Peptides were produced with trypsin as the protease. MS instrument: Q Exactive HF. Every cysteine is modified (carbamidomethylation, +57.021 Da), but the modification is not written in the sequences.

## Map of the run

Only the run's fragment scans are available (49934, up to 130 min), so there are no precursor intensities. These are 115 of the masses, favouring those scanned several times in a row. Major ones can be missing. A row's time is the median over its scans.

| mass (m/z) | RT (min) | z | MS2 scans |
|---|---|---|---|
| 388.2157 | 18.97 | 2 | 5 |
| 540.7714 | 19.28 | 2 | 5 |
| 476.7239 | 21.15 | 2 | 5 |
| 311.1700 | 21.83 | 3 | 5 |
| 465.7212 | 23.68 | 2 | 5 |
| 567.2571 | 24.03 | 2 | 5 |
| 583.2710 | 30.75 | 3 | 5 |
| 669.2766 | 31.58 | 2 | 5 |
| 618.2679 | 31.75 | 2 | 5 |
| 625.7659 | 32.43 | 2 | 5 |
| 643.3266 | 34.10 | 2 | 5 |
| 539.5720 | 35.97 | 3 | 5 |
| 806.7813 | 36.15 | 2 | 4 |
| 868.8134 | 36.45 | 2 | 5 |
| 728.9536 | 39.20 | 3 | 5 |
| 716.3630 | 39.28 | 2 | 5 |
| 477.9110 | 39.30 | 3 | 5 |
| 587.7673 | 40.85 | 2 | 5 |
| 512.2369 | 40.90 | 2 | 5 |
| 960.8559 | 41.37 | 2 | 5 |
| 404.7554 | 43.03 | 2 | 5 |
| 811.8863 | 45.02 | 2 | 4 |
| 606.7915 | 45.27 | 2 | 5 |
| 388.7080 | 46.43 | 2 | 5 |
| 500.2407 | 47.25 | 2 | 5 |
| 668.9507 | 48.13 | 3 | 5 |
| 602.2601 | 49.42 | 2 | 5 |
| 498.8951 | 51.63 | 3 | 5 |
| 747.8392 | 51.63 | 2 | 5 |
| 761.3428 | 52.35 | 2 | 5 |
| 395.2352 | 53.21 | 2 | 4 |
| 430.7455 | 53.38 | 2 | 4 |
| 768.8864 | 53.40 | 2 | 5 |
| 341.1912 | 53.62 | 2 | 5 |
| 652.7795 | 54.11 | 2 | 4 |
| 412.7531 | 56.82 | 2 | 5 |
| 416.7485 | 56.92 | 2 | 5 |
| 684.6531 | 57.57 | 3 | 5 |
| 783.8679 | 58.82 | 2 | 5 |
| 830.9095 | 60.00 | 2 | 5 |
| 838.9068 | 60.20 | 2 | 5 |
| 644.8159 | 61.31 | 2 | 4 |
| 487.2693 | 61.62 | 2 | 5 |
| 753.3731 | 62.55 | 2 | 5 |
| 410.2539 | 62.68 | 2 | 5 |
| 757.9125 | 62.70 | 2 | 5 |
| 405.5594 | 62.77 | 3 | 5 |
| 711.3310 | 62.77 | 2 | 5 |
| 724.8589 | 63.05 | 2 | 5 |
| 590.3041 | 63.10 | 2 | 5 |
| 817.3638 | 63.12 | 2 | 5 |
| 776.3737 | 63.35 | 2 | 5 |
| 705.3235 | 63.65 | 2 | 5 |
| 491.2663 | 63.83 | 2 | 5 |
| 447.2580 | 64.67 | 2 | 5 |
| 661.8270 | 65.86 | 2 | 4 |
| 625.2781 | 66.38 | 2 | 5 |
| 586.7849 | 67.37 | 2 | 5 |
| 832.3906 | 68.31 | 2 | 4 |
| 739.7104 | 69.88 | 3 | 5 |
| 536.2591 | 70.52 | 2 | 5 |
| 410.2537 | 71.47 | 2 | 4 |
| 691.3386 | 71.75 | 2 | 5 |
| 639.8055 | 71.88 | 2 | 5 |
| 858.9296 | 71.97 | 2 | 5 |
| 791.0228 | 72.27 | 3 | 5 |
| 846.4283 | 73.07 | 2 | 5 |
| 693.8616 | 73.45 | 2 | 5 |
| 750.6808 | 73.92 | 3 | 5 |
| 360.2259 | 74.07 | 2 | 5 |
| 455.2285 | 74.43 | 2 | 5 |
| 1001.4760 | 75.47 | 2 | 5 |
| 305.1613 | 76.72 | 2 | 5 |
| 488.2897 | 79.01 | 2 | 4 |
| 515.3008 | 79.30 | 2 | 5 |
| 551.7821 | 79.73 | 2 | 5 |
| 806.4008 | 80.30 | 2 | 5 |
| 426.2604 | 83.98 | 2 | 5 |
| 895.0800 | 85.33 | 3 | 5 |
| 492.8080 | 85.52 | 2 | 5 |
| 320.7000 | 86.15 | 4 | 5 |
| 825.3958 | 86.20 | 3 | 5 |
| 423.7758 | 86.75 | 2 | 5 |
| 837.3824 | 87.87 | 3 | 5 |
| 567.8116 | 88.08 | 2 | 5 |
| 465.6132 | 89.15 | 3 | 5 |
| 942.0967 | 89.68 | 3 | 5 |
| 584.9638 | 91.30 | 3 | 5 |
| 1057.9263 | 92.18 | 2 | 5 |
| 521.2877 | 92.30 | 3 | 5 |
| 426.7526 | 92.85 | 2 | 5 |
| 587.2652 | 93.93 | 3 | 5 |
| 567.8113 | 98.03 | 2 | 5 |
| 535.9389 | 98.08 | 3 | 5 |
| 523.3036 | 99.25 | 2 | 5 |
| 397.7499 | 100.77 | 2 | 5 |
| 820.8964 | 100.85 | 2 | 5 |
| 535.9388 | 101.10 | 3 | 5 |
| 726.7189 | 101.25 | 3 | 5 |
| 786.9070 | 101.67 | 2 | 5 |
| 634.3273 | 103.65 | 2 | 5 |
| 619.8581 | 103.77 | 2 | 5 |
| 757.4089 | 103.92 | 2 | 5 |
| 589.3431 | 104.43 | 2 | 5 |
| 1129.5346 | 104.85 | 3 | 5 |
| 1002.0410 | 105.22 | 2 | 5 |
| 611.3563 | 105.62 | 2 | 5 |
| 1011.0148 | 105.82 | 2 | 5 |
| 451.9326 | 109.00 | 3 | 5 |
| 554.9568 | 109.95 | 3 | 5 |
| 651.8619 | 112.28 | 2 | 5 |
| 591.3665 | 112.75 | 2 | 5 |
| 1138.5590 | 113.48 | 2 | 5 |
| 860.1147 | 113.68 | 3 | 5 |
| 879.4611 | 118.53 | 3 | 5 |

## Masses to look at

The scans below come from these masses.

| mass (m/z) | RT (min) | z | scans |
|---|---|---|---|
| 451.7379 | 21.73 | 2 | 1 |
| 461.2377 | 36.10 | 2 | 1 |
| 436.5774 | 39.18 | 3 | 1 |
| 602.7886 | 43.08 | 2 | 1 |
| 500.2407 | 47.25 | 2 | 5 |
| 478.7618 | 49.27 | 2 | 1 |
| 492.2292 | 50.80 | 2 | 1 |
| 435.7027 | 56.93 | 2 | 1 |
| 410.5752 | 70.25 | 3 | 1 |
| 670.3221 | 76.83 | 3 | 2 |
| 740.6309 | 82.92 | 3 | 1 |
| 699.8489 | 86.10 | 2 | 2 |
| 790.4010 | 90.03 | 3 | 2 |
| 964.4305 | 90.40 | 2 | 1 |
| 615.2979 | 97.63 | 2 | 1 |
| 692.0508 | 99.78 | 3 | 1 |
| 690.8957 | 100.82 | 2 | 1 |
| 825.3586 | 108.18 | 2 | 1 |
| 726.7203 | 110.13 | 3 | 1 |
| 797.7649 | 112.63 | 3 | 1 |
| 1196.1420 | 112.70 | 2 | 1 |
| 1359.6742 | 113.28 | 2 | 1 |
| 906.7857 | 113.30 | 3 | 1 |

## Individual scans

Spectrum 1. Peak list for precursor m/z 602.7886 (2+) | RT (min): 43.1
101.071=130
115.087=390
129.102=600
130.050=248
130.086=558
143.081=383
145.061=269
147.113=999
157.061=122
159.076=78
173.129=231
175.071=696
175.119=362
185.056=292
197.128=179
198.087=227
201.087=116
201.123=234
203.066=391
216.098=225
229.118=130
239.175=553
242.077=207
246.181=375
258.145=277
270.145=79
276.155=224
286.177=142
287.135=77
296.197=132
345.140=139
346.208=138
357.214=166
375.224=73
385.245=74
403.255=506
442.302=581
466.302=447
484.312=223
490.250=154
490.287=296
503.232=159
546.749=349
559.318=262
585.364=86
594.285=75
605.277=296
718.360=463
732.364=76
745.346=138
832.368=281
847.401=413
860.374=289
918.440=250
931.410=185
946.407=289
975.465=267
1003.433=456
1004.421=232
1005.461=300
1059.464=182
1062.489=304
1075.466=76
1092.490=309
Likeliest peptide: AASGAELDDVEK
Certainty: almost certain
Fragment ions:
115.09	a2
129.10	y1-18
130.09	y1-17
143.08	b2
147.11	y1
198.09	int. ASG-18
216.10	int. ASG
258.15	y2-18
276.16	y2
287.14	b4
345.14	int. SGAE
357.21	y3-18
375.22	y3
490.25	y4
605.28	y5
718.36	y6
847.40	y7
918.44	y8
975.47	y9
1062.49	y10

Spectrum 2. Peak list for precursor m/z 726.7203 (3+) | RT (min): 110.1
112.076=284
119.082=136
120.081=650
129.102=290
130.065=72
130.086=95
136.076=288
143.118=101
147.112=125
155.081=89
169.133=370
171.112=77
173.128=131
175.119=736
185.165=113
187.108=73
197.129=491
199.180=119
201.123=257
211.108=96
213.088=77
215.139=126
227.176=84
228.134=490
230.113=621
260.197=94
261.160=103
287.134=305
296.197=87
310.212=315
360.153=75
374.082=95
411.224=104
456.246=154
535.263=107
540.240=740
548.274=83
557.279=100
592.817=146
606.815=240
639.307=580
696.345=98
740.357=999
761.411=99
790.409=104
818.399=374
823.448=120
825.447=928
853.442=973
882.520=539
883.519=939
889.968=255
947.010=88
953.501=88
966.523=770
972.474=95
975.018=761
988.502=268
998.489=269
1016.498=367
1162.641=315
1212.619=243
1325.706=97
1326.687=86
Likeliest peptide: TQGLEPGLPTPVIITVYSDR + a sodium ion in place of a proton (+21.982 Da) (site open)
Certainty: highly likely
Fragment ions:
136.08	Imm-Y
143.12	int. GL-28
155.08	int. PG
169.13	int. PV-28
171.11	int. GL
173.13	int. TV-28
175.12	y1
197.13	int. PV
199.18	int. II-28
201.12	int. TV
213.09	b2-17
215.14	int. IT
227.18	int. II
230.11	b2
287.13	b3
310.21	int. PVI
360.15	y3-17
540.24	y4
639.31	y5
740.36	y6
790.41	a8
818.40	b8
853.44	y7
889.97	y16^2
966.52	y8
975.02	y18^2
988.50	a10
998.49	b10-18
1016.50	b10
1162.64	y10
1212.62	b12
1325.71	b13

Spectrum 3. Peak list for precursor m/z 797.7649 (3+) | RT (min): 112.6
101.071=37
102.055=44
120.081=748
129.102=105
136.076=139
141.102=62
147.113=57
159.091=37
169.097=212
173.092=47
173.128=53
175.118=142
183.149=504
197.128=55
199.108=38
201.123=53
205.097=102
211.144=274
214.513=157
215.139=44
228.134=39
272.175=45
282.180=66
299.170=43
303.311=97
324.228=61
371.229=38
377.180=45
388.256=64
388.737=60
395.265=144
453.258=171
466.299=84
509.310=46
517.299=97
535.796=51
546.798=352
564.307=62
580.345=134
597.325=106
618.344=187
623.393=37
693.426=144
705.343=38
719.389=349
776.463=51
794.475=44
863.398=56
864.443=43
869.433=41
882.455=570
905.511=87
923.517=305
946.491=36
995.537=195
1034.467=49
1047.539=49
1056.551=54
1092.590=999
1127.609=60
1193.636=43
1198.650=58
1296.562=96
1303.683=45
Likeliest peptide: APILANITEFGATPLYTTEQLK
Certainty: almost certain
Fragment ions:
101.07	Imm-Q
102.06	Imm-E
120.08	Imm-F
129.10	y1-18
136.08	Imm-Y
141.10	a2
147.11	y1
169.10	b2
173.09	int. AT
183.15	int. PI-28
197.13	int. IT-18
199.11	int. TP
205.10	int. FG
211.14	int. PI
215.14	int. IT
228.13	int. NI
282.18	b3
299.17	int. LAN
324.23	int. PIL
371.23	y3-17
377.18	int. FGAT
388.26	y3
395.27	b4
466.30	b5
509.31	int. PILAN
517.30	y4
546.80	y9^2
580.35	b6
597.33	y10^2
618.34	y5
693.43	b7
705.34	int. PLYTTE
719.39	y6
776.46	b8-18
794.48	b8
864.44	y7-18
882.46	y7
905.51	b9-18
923.52	b9
995.54	y8
1092.59	y9
1127.61	b11
1193.64	y10
1198.65	b12
1303.68	y12-18

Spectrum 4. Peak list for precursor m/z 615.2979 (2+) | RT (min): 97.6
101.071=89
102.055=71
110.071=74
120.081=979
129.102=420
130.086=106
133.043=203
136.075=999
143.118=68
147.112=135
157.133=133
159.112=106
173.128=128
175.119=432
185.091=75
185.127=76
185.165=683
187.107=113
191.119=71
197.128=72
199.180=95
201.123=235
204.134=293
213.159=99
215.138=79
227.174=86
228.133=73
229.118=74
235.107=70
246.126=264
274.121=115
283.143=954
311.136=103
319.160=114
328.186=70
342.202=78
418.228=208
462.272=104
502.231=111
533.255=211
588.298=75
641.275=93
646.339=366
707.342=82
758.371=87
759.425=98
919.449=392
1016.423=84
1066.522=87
Likeliest peptide: YFCLLDVDGK
Certainty: almost certain
Fragment ions:
120.08	Imm-F
129.10	y1-18
130.09	y1-17
133.04	Imm-C(cam)
136.08	Imm-Y
147.11	y1
187.11	y2-17
199.18	int. LL-28
201.12	int. LD-28
204.13	y2
227.17	int. LL
229.12	int. LD
246.13	int. CL-28
274.12	int. CL
283.14	a2
311.14	b2
319.16	y3
328.19	int. LDV
342.20	int. LLD
418.23	y4
502.23	int. CLLD
533.26	y5
646.34	y6
759.43	y7
919.45	y8
1066.52	y9

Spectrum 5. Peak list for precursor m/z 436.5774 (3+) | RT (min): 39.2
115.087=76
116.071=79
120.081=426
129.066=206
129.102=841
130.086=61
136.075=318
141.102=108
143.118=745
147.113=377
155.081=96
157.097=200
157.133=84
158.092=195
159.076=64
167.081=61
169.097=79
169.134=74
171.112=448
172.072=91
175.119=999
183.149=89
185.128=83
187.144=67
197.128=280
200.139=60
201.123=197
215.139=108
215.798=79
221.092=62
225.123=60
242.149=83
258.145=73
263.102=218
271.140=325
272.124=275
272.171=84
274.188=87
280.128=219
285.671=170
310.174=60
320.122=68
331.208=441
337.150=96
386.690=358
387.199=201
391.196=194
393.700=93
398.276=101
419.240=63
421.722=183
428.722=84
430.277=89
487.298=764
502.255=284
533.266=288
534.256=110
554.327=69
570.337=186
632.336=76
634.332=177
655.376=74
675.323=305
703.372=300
Likeliest peptide: KVAVSSTM[+15.9949]GVGVR via the M+1 peak
Certainty: almost certain
Fragment ions:
141.10	b3-18^2
158.09	y1-17
175.12	y1
258.15	int. AVS
274.19	y2
331.21	y3
398.28	b4
430.28	y4
487.30	y5
554.33	b6-18
570.34	y6-64
634.33	y6
655.38	b7-18

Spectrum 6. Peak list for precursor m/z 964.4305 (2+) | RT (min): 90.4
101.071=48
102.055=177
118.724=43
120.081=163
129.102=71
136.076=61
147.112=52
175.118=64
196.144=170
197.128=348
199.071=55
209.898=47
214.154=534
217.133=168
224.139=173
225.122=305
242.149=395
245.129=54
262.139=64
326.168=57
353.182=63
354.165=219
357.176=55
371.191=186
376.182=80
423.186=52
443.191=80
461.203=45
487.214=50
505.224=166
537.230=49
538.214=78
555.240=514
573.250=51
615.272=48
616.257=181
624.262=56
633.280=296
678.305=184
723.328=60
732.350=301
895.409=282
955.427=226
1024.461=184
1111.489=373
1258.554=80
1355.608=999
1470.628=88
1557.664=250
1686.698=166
Likeliest peptide: no confident match

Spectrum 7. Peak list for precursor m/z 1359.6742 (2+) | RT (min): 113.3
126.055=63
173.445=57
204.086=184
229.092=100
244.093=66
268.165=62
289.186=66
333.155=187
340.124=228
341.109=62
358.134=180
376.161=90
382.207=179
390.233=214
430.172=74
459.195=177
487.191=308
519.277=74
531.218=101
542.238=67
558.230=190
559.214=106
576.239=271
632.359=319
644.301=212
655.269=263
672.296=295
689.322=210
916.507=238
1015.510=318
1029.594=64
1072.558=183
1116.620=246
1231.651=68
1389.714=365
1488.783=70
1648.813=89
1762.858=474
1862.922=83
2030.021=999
Likeliest peptide: ENNFALPAVNCVGTDSINAVLETAAK
Certainty: almost certain
Fragment ions:
229.09	int. NN
244.09	b2
268.17	int. PAV
289.19	y3
333.16	int. NFA
340.12	b3-18
341.11	b3-17
358.13	b3
376.16	int. NNF
382.21	int. PAVN
390.23	y4
487.19	b4-18
519.28	y5
542.24	int. PAVNC
558.23	b5-18
559.21	b5-17
576.24	b5
632.36	y6
672.30	b6-17
689.32	b6
916.51	y9
1015.51	y20^2
1029.59	y10
1116.62	y11
1231.65	y12
1389.71	y14
1488.78	y15
1648.81	y16
1762.86	y17
2030.02	y20

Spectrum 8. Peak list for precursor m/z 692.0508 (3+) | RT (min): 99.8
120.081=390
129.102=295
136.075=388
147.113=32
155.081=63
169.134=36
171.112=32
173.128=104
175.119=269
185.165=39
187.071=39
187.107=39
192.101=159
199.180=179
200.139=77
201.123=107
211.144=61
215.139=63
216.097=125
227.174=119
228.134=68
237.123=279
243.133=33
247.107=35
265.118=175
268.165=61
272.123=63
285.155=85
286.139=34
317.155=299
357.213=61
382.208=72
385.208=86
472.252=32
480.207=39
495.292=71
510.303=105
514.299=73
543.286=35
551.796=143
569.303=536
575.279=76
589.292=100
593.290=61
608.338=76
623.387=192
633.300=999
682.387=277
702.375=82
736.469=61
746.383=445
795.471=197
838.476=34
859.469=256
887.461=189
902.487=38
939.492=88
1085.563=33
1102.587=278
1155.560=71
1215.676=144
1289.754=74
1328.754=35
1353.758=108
Likeliest peptide: YTNTLKPGLNIIIPVM[+15.9949]DR
Certainty: almost certain
Fragment ions:
136.08	Imm-Y
155.08	int. PG
171.11	int. GL
175.12	y1
199.18	int. II-28
200.14	int. LN-28
211.14	int. IP
215.14	int. TL
216.10	int. TN
227.17	int. II
228.13	int. LN
237.12	a2
247.11	b2-18
265.12	b2
268.17	int. PGL
285.16	y5-64^2
317.16	y5^2
382.21	int. PGLN
472.25	y4-64
480.21	b4
495.29	int. PGLNI
543.29	b10-17^2
551.80	b10^2
569.30	y5-64
575.28	b5-18
593.29	b5
608.34	b11^2
633.30	y5
682.39	y6-64
746.38	y6
795.47	y7-64
859.47	y7
1085.56	b10-17
1102.59	b10
1215.68	b11
1289.75	y12-64
1328.75	b12
1353.76	y12

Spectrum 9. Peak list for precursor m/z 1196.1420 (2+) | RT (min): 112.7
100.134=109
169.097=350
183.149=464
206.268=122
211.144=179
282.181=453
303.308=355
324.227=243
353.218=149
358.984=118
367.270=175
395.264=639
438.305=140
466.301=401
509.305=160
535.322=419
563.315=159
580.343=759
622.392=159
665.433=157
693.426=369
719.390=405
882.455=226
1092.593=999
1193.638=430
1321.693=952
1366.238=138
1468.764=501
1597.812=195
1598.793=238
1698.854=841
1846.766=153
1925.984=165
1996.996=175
The same neutral mass as scan 3, at another charge and at about the same time. Shared peaks include that scan's b4, b5, b6, b7, y6, y7, y9 and y10.
Likeliest peptide: APILANITEFGATPLYTTEQLK
Certainty: almost certain
Fragment ions:
169.10	b2
183.15	int. PI-28
211.14	int. PI
282.18	b3
324.23	int. PIL
367.27	a4
395.26	b4
438.31	a5
466.30	b5
509.31	int. PILAN
563.32	b6-17
580.34	b6
622.39	int. PILANI
665.43	a7
693.43	b7
719.39	y6
882.46	y7
1092.59	y9
1193.64	y10
1321.69	y12
1468.76	y13
1597.81	y14
1698.85	y15
1925.98	y17
1997.00	y18

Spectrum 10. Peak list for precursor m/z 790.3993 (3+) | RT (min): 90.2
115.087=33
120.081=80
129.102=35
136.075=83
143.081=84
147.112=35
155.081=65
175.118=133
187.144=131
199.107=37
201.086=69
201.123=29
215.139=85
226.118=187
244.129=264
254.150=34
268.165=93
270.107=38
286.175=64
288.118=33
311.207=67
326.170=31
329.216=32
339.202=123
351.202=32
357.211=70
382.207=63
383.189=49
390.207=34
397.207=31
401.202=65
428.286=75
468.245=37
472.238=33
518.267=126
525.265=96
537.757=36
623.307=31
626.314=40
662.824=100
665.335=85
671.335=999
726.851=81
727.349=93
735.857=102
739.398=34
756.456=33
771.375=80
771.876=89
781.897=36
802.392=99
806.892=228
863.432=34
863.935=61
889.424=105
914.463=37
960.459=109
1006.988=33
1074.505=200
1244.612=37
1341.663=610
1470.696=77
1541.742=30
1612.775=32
Likeliest peptide: AATLGETLAAEPGINASHFGAGASR
Certainty: almost certain
Fragment ions:
115.09	a2
120.08	Imm-F
143.08	b2
155.08	int. PG
175.12	y1
187.14	int. TL-28
201.09	int. AE
215.14	int. TL
226.12	b3-18
244.13	b3
268.17	int. PGI
270.11	int. GET-18
286.18	int. ATL
288.12	int. GET
329.22	a4
339.20	b4-18
357.21	b4
382.21	int. PGIN
390.21	y4
397.21	int. EPGI
401.20	int. TLGE
518.27	y6
525.27	b6-18
537.76	y11^2
626.31	b7-18
662.82	y14-17^2
665.34	y7
671.34	y14^2
726.85	y15-18^2
727.35	y15-17^2
735.86	y15^2
739.40	b8-18
771.38	y16^2
771.88	y16^2 13C
802.39	y8
806.89	y17^2
863.43	y18^2
863.94	y18^2 13C
889.42	y9
960.46	y10
1006.99	y21^2
1074.51	y11
1244.61	y13
1341.66	y14
1470.70	y15
1541.74	y16
1612.78	y17

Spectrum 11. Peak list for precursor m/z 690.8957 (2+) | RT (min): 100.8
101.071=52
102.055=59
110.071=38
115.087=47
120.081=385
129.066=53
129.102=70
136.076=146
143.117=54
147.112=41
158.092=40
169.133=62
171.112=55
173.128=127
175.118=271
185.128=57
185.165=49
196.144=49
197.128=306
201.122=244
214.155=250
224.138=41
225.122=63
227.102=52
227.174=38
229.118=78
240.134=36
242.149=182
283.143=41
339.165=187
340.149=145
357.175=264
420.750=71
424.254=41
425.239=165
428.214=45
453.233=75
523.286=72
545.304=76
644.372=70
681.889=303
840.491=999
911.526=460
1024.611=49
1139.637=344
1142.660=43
Likeliest peptide: QLDIAPVVAEAVR
Certainty: almost certain
Fragment ions:
101.07	a1
102.06	Imm-E
143.12	int. VA-28
158.09	y1-17
169.13	int. PV-28
171.11	int. VA
175.12	y1
185.13	int. IA
197.13	int. PV
201.12	int. LD-28
214.16	a2
224.14	b2-18
225.12	b2-17
229.12	int. LD
242.15	b2
339.17	b3-18
340.15	b3-17
357.18	b3
420.75	y8^2
453.23	b4-17
523.29	b5-18
545.30	y5
644.37	y6
681.89	precursor-18^2
840.49	y8
911.53	y9
1024.61	y10
1139.64	y11

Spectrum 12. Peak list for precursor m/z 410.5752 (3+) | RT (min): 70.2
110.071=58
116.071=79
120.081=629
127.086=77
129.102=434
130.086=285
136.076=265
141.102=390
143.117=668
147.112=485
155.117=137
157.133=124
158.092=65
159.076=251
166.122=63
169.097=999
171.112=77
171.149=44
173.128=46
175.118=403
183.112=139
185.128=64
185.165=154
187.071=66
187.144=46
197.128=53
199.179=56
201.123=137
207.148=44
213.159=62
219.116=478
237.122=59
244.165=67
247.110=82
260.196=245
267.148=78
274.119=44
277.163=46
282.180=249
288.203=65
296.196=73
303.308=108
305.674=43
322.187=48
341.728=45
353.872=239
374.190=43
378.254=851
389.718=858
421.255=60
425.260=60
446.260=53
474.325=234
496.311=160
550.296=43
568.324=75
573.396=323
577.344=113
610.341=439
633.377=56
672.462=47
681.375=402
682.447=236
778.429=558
Likeliest peptide: GIPALPAGGAHIR
Certainty: almost certain
Fragment ions:
110.07	Imm-H
143.12	a2
158.09	y1-17
171.11	b2
175.12	y1
277.16	y5^2
282.18	int. IPA
288.20	y2
305.67	y6^2
322.19	int. AHI
353.87	y11^3
389.72	y8^2
425.26	y3
446.26	y9^2
610.34	y6
681.38	y7
778.43	y8

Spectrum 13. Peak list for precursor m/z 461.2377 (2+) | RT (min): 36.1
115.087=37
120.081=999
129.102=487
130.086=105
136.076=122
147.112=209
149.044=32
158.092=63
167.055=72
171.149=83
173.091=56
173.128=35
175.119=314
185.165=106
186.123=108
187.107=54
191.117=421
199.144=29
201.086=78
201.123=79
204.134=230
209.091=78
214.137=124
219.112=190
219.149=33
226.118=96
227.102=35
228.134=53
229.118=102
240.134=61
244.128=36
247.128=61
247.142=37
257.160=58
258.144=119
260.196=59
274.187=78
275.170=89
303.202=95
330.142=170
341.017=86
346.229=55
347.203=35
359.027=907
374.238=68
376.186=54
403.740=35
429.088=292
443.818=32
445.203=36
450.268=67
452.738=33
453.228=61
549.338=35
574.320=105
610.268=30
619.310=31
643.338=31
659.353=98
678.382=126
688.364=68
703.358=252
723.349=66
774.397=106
Likeliest peptide: FAEAEVQK
Certainty: almost certain
Fragment ions:
120.08	Imm-F
129.10	y1-18
130.09	y1-17
147.11	y1
191.12	a2
219.11	b2
257.16	y2-18
258.14	y2-17
275.17	y2
330.14	b3-18
374.24	y3
574.32	y5
703.36	y6
774.40	y7

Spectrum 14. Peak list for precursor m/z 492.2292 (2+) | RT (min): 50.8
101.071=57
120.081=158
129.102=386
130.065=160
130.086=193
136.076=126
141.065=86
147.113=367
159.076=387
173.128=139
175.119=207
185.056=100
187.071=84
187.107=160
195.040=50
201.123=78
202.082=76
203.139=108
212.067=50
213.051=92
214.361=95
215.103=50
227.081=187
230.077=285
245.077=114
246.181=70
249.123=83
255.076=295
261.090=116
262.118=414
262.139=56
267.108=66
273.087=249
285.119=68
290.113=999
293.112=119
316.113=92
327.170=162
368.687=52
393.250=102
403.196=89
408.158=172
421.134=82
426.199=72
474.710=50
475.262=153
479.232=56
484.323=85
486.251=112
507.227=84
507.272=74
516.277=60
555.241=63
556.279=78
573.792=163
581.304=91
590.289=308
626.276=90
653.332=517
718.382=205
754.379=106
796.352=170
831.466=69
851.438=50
Likeliest peptide: DNTPM[+31.9898]FVK
Certainty: highly likely
Fragment ions:
120.08	Imm-F
129.10	y1-18
130.09	y1-17
147.11	y1
202.08	a2
212.07	b2-18
213.05	b2-17
230.08	b2
246.18	y2
327.17	y5^2
368.69	y6-18^2
393.25	y3
408.16	int. PM[+31.9898]F
426.20	y7-17^2
507.23	int. PM[+31.9898]FV
556.28	y4
653.33	y5
754.38	y6

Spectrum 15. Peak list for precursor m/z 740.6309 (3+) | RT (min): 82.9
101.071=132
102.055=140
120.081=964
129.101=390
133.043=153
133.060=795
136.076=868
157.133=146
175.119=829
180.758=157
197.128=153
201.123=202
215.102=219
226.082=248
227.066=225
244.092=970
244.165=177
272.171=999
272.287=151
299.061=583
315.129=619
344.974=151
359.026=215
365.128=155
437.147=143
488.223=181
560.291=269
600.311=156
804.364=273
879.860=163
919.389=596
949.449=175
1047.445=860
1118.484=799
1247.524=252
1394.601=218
Likeliest peptide: DQAM[+15.9949]GFCFEAGADEDTHFR
Certainty: almost certain
Fragment ions:
101.07	Imm-Q
102.06	Imm-E
120.08	Imm-F
133.04	Imm-C(cam)
175.12	y1
226.08	b2-18
227.07	b2-17
244.09	b2
315.13	b3
365.13	int. GFC
437.15	int. CFE
560.29	y4
804.36	y6
879.86	y15^2
919.39	y7
1047.45	y9
1118.48	y10
1247.52	y11
1394.60	y12

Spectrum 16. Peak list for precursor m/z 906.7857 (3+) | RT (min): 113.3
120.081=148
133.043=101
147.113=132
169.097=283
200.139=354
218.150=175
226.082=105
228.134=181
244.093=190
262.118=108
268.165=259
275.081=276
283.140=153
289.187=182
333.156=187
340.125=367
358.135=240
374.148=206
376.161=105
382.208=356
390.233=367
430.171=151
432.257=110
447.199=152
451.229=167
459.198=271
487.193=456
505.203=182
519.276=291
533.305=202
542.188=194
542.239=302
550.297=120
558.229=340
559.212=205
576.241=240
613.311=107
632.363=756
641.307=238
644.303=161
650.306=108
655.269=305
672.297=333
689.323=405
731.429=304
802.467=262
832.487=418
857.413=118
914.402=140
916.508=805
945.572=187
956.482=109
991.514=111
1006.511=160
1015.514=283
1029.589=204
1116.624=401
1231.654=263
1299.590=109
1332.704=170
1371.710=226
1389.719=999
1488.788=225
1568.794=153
The same neutral mass as scan 7, at another charge and at about the same time. Shared peaks include that scan's y6, y9, y10, y11, y12, y14, y15 and y20^2.
Likeliest peptide: ENNFALPAVNCVGTDSINAVLETAAK
Certainty: almost certain
Fragment ions:
120.08	Imm-F
133.04	Imm-C(cam)
147.11	y1
169.10	int. PA
200.14	y2-18
218.15	y2
226.08	b2-18
228.13	int. IN
244.09	b2
262.12	int. NF
268.17	int. PAV
275.08	int. NC
289.19	y3
333.16	int. NFA
340.13	b3-18
358.14	b3
374.15	int. VNC
376.16	int. NNF
382.21	int. PAVN
390.23	y4
447.20	int. NNFA
487.19	b4-18
505.20	b4
519.28	y5
542.24	int. PAVNC
550.30	y11-17^2
558.23	b5-18
559.21	b5-17
576.24	b5
632.36	y6
641.31	int. PAVNCV
672.30	b6-17
689.32	b6
731.43	y7
802.47	y8
857.41	b8
916.51	y9
956.48	b9
1006.51	y20-18^2
1015.51	y20^2
1029.59	y10
1116.62	y11
1231.65	y12
1332.70	y13
1371.71	y14-18
1389.72	y14
1488.79	y15

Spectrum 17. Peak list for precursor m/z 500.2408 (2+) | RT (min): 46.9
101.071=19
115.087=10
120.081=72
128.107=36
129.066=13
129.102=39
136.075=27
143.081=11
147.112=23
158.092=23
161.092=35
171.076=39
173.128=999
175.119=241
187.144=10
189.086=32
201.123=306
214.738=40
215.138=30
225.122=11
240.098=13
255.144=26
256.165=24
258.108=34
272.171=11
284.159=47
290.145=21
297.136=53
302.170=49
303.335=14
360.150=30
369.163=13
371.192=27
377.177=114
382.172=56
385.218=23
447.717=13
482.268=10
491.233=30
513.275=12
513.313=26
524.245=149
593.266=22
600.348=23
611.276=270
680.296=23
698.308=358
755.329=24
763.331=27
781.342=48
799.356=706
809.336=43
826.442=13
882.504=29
Likeliest peptide: SLTSSFSDR
Certainty: almost certain
Fragment ions:
120.08	Imm-F
158.09	y1-17
161.09	int. TS-28
171.08	int. TS-18
173.13	a2
175.12	y1
187.14	int. LT-28
189.09	int. TS
201.12	b2
215.14	int. LT
284.16	b3-18
290.15	y2
297.14	y5-18^2
302.17	b3
360.15	y3-17
371.19	b4-18
377.18	y3
447.72	y8-18^2
491.23	precursor-18^2
524.25	y4
593.27	y5-18
611.28	y5
680.30	y6-18
698.31	y6
781.34	y7-18
799.36	y7

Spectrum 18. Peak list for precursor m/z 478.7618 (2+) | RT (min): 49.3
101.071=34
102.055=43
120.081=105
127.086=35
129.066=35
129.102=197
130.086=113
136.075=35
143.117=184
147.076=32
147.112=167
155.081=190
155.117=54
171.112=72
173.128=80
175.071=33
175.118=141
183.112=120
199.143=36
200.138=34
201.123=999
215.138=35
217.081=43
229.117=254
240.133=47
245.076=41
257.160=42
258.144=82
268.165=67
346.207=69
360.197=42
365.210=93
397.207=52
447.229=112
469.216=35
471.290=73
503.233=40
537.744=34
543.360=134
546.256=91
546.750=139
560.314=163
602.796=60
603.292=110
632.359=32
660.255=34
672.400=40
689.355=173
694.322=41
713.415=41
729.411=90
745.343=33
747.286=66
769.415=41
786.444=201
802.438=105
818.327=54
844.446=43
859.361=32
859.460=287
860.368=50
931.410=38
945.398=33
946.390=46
Likeliest peptide: PGLELSGQR
Certainty: almost certain
Fragment ions:
101.07	Imm-Q
102.06	Imm-E
127.09	a2
155.08	b2
175.12	y1
240.13	int. LSG-18
258.14	int. LSG
268.17	b3
360.20	y3
397.21	b4
447.23	y4
560.31	y5
689.36	y6
802.44	y7
859.46	y8

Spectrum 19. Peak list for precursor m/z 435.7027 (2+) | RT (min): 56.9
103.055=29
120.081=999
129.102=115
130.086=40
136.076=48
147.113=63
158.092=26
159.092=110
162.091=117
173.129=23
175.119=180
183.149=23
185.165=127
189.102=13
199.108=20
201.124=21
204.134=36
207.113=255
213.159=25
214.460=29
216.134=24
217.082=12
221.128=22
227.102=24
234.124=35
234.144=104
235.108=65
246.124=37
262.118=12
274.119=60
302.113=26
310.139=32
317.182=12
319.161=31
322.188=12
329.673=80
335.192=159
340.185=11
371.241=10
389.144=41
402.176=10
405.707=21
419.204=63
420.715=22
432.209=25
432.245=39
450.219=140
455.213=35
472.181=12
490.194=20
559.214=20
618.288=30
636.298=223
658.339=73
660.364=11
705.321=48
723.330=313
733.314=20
Likeliest peptide: FSWDTSK
Certainty: almost certain
Fragment ions:
120.08	Imm-F
129.10	y1-18
130.09	y1-17
147.11	y1
159.09	Imm-W
207.11	a2
216.13	y2-18
217.08	int. DT
234.14	y2
235.11	b2
246.12	int. SW-28
274.12	int. SW
302.11	int. WD
310.14	y5-17^2
317.18	y3-18
335.19	y3
389.14	int. SWD
432.21	y4-18
450.22	y4
490.19	int. SWDT
618.29	y5-18
636.30	y5
705.32	y6-18
723.33	y6

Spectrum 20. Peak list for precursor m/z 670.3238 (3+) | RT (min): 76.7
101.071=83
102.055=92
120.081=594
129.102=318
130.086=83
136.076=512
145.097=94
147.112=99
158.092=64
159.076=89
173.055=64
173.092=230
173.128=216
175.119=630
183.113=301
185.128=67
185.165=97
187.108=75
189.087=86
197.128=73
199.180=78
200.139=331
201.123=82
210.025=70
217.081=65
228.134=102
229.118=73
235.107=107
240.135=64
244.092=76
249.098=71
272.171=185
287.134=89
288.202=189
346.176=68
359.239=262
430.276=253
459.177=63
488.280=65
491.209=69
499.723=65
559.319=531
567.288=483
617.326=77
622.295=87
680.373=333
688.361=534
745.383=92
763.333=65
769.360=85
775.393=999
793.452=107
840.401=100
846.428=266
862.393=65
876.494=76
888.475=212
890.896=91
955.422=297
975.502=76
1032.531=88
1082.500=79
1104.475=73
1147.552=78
Likeliest peptide: AGYGANTGAVDGSLSEEAALR
Certainty: almost certain
Fragment ions:
101.07	a2
102.06	Imm-E
136.08	Imm-Y
158.09	y1-17
159.08	int. TG
173.06	int. DG
173.13	int. SL-28
175.12	y1
183.11	int. SL-18
185.13	int. AL
189.09	int. SE-28
201.12	int. SL
217.08	int. SE
228.13	int. GAV
287.13	int. ANT
288.20	y2
359.24	y3
430.28	y4
559.32	y5
688.36	y6
763.33	b9
775.39	y7
862.39	b10
888.48	y8
975.50	y9
1032.53	y10
1147.55	y11

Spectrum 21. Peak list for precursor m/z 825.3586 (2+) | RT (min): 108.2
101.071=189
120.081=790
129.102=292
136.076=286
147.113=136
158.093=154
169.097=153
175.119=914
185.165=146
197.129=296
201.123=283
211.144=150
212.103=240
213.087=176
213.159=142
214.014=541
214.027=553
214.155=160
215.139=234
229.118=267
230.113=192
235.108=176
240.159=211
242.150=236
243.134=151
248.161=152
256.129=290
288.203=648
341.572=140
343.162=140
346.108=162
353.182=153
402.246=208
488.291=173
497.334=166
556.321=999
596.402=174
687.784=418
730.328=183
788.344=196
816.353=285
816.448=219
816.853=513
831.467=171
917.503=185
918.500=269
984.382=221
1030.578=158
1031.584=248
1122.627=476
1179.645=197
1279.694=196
Likeliest peptide: not identified

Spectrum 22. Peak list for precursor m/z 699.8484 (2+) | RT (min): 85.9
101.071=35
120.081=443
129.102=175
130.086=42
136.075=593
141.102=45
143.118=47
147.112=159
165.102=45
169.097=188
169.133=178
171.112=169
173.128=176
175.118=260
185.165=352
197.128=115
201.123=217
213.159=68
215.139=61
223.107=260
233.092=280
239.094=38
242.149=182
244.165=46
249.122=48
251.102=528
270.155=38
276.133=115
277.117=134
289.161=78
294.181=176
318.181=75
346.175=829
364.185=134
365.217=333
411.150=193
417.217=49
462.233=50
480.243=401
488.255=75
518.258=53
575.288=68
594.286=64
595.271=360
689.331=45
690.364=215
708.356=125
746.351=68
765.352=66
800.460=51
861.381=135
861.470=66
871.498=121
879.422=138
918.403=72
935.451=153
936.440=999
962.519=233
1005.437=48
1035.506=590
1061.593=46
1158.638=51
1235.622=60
Likeliest peptide: unknown

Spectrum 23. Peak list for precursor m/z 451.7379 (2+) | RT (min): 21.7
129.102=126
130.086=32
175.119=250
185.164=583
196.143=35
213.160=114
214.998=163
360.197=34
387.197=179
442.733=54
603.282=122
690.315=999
Likeliest peptide: VISGGEQGR
Certainty: almost certain
Fragment ions:
175.12	y1
185.16	a2
213.16	b2
360.20	y3
442.73	precursor-18^2
603.28	y6
690.32	y7

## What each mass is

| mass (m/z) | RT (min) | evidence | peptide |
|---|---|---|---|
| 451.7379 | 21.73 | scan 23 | VISGGEQGR |
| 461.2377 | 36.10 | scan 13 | FAEAEVQK |
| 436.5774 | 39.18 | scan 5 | KVAVSSTM[+15.9949]GVGVR via the M+1 peak |
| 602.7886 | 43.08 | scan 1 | AASGAELDDVEK |
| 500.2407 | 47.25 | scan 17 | SLTSSFSDR |
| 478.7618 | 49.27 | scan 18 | PGLELSGQR |
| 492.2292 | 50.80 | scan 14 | DNTPM[+31.9898]FVK |
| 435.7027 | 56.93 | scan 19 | FSWDTSK |
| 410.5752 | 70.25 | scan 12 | GIPALPAGGAHIR |
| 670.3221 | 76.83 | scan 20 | AGYGANTGAVDGSLSEEAALR |
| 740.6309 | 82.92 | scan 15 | DQAM[+15.9949]GFCFEAGADEDTHFR |
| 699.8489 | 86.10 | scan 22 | no label |
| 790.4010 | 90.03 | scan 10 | AATLGETLAAEPGINASHFGAGASR |
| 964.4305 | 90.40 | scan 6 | no label |
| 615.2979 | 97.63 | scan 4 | YFCLLDVDGK |
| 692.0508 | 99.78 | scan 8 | YTNTLKPGLNIIIPVM[+15.9949]DR |
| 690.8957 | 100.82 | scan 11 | QLDIAPVVAEAVR |
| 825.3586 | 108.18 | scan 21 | no label |
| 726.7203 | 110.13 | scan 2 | TQGLEPGLPTPVIITVYSDR and a sodium ion in place of a proton (+21.982 Da), position not fixed by the fragments |
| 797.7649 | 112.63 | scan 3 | APILANITEFGATPLYTTEQLK |
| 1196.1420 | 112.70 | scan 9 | APILANITEFGATPLYTTEQLK |
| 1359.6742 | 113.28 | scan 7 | ENNFALPAVNCVGTDSINAVLETAAK |
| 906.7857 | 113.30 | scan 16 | ENNFALPAVNCVGTDSINAVLETAAK |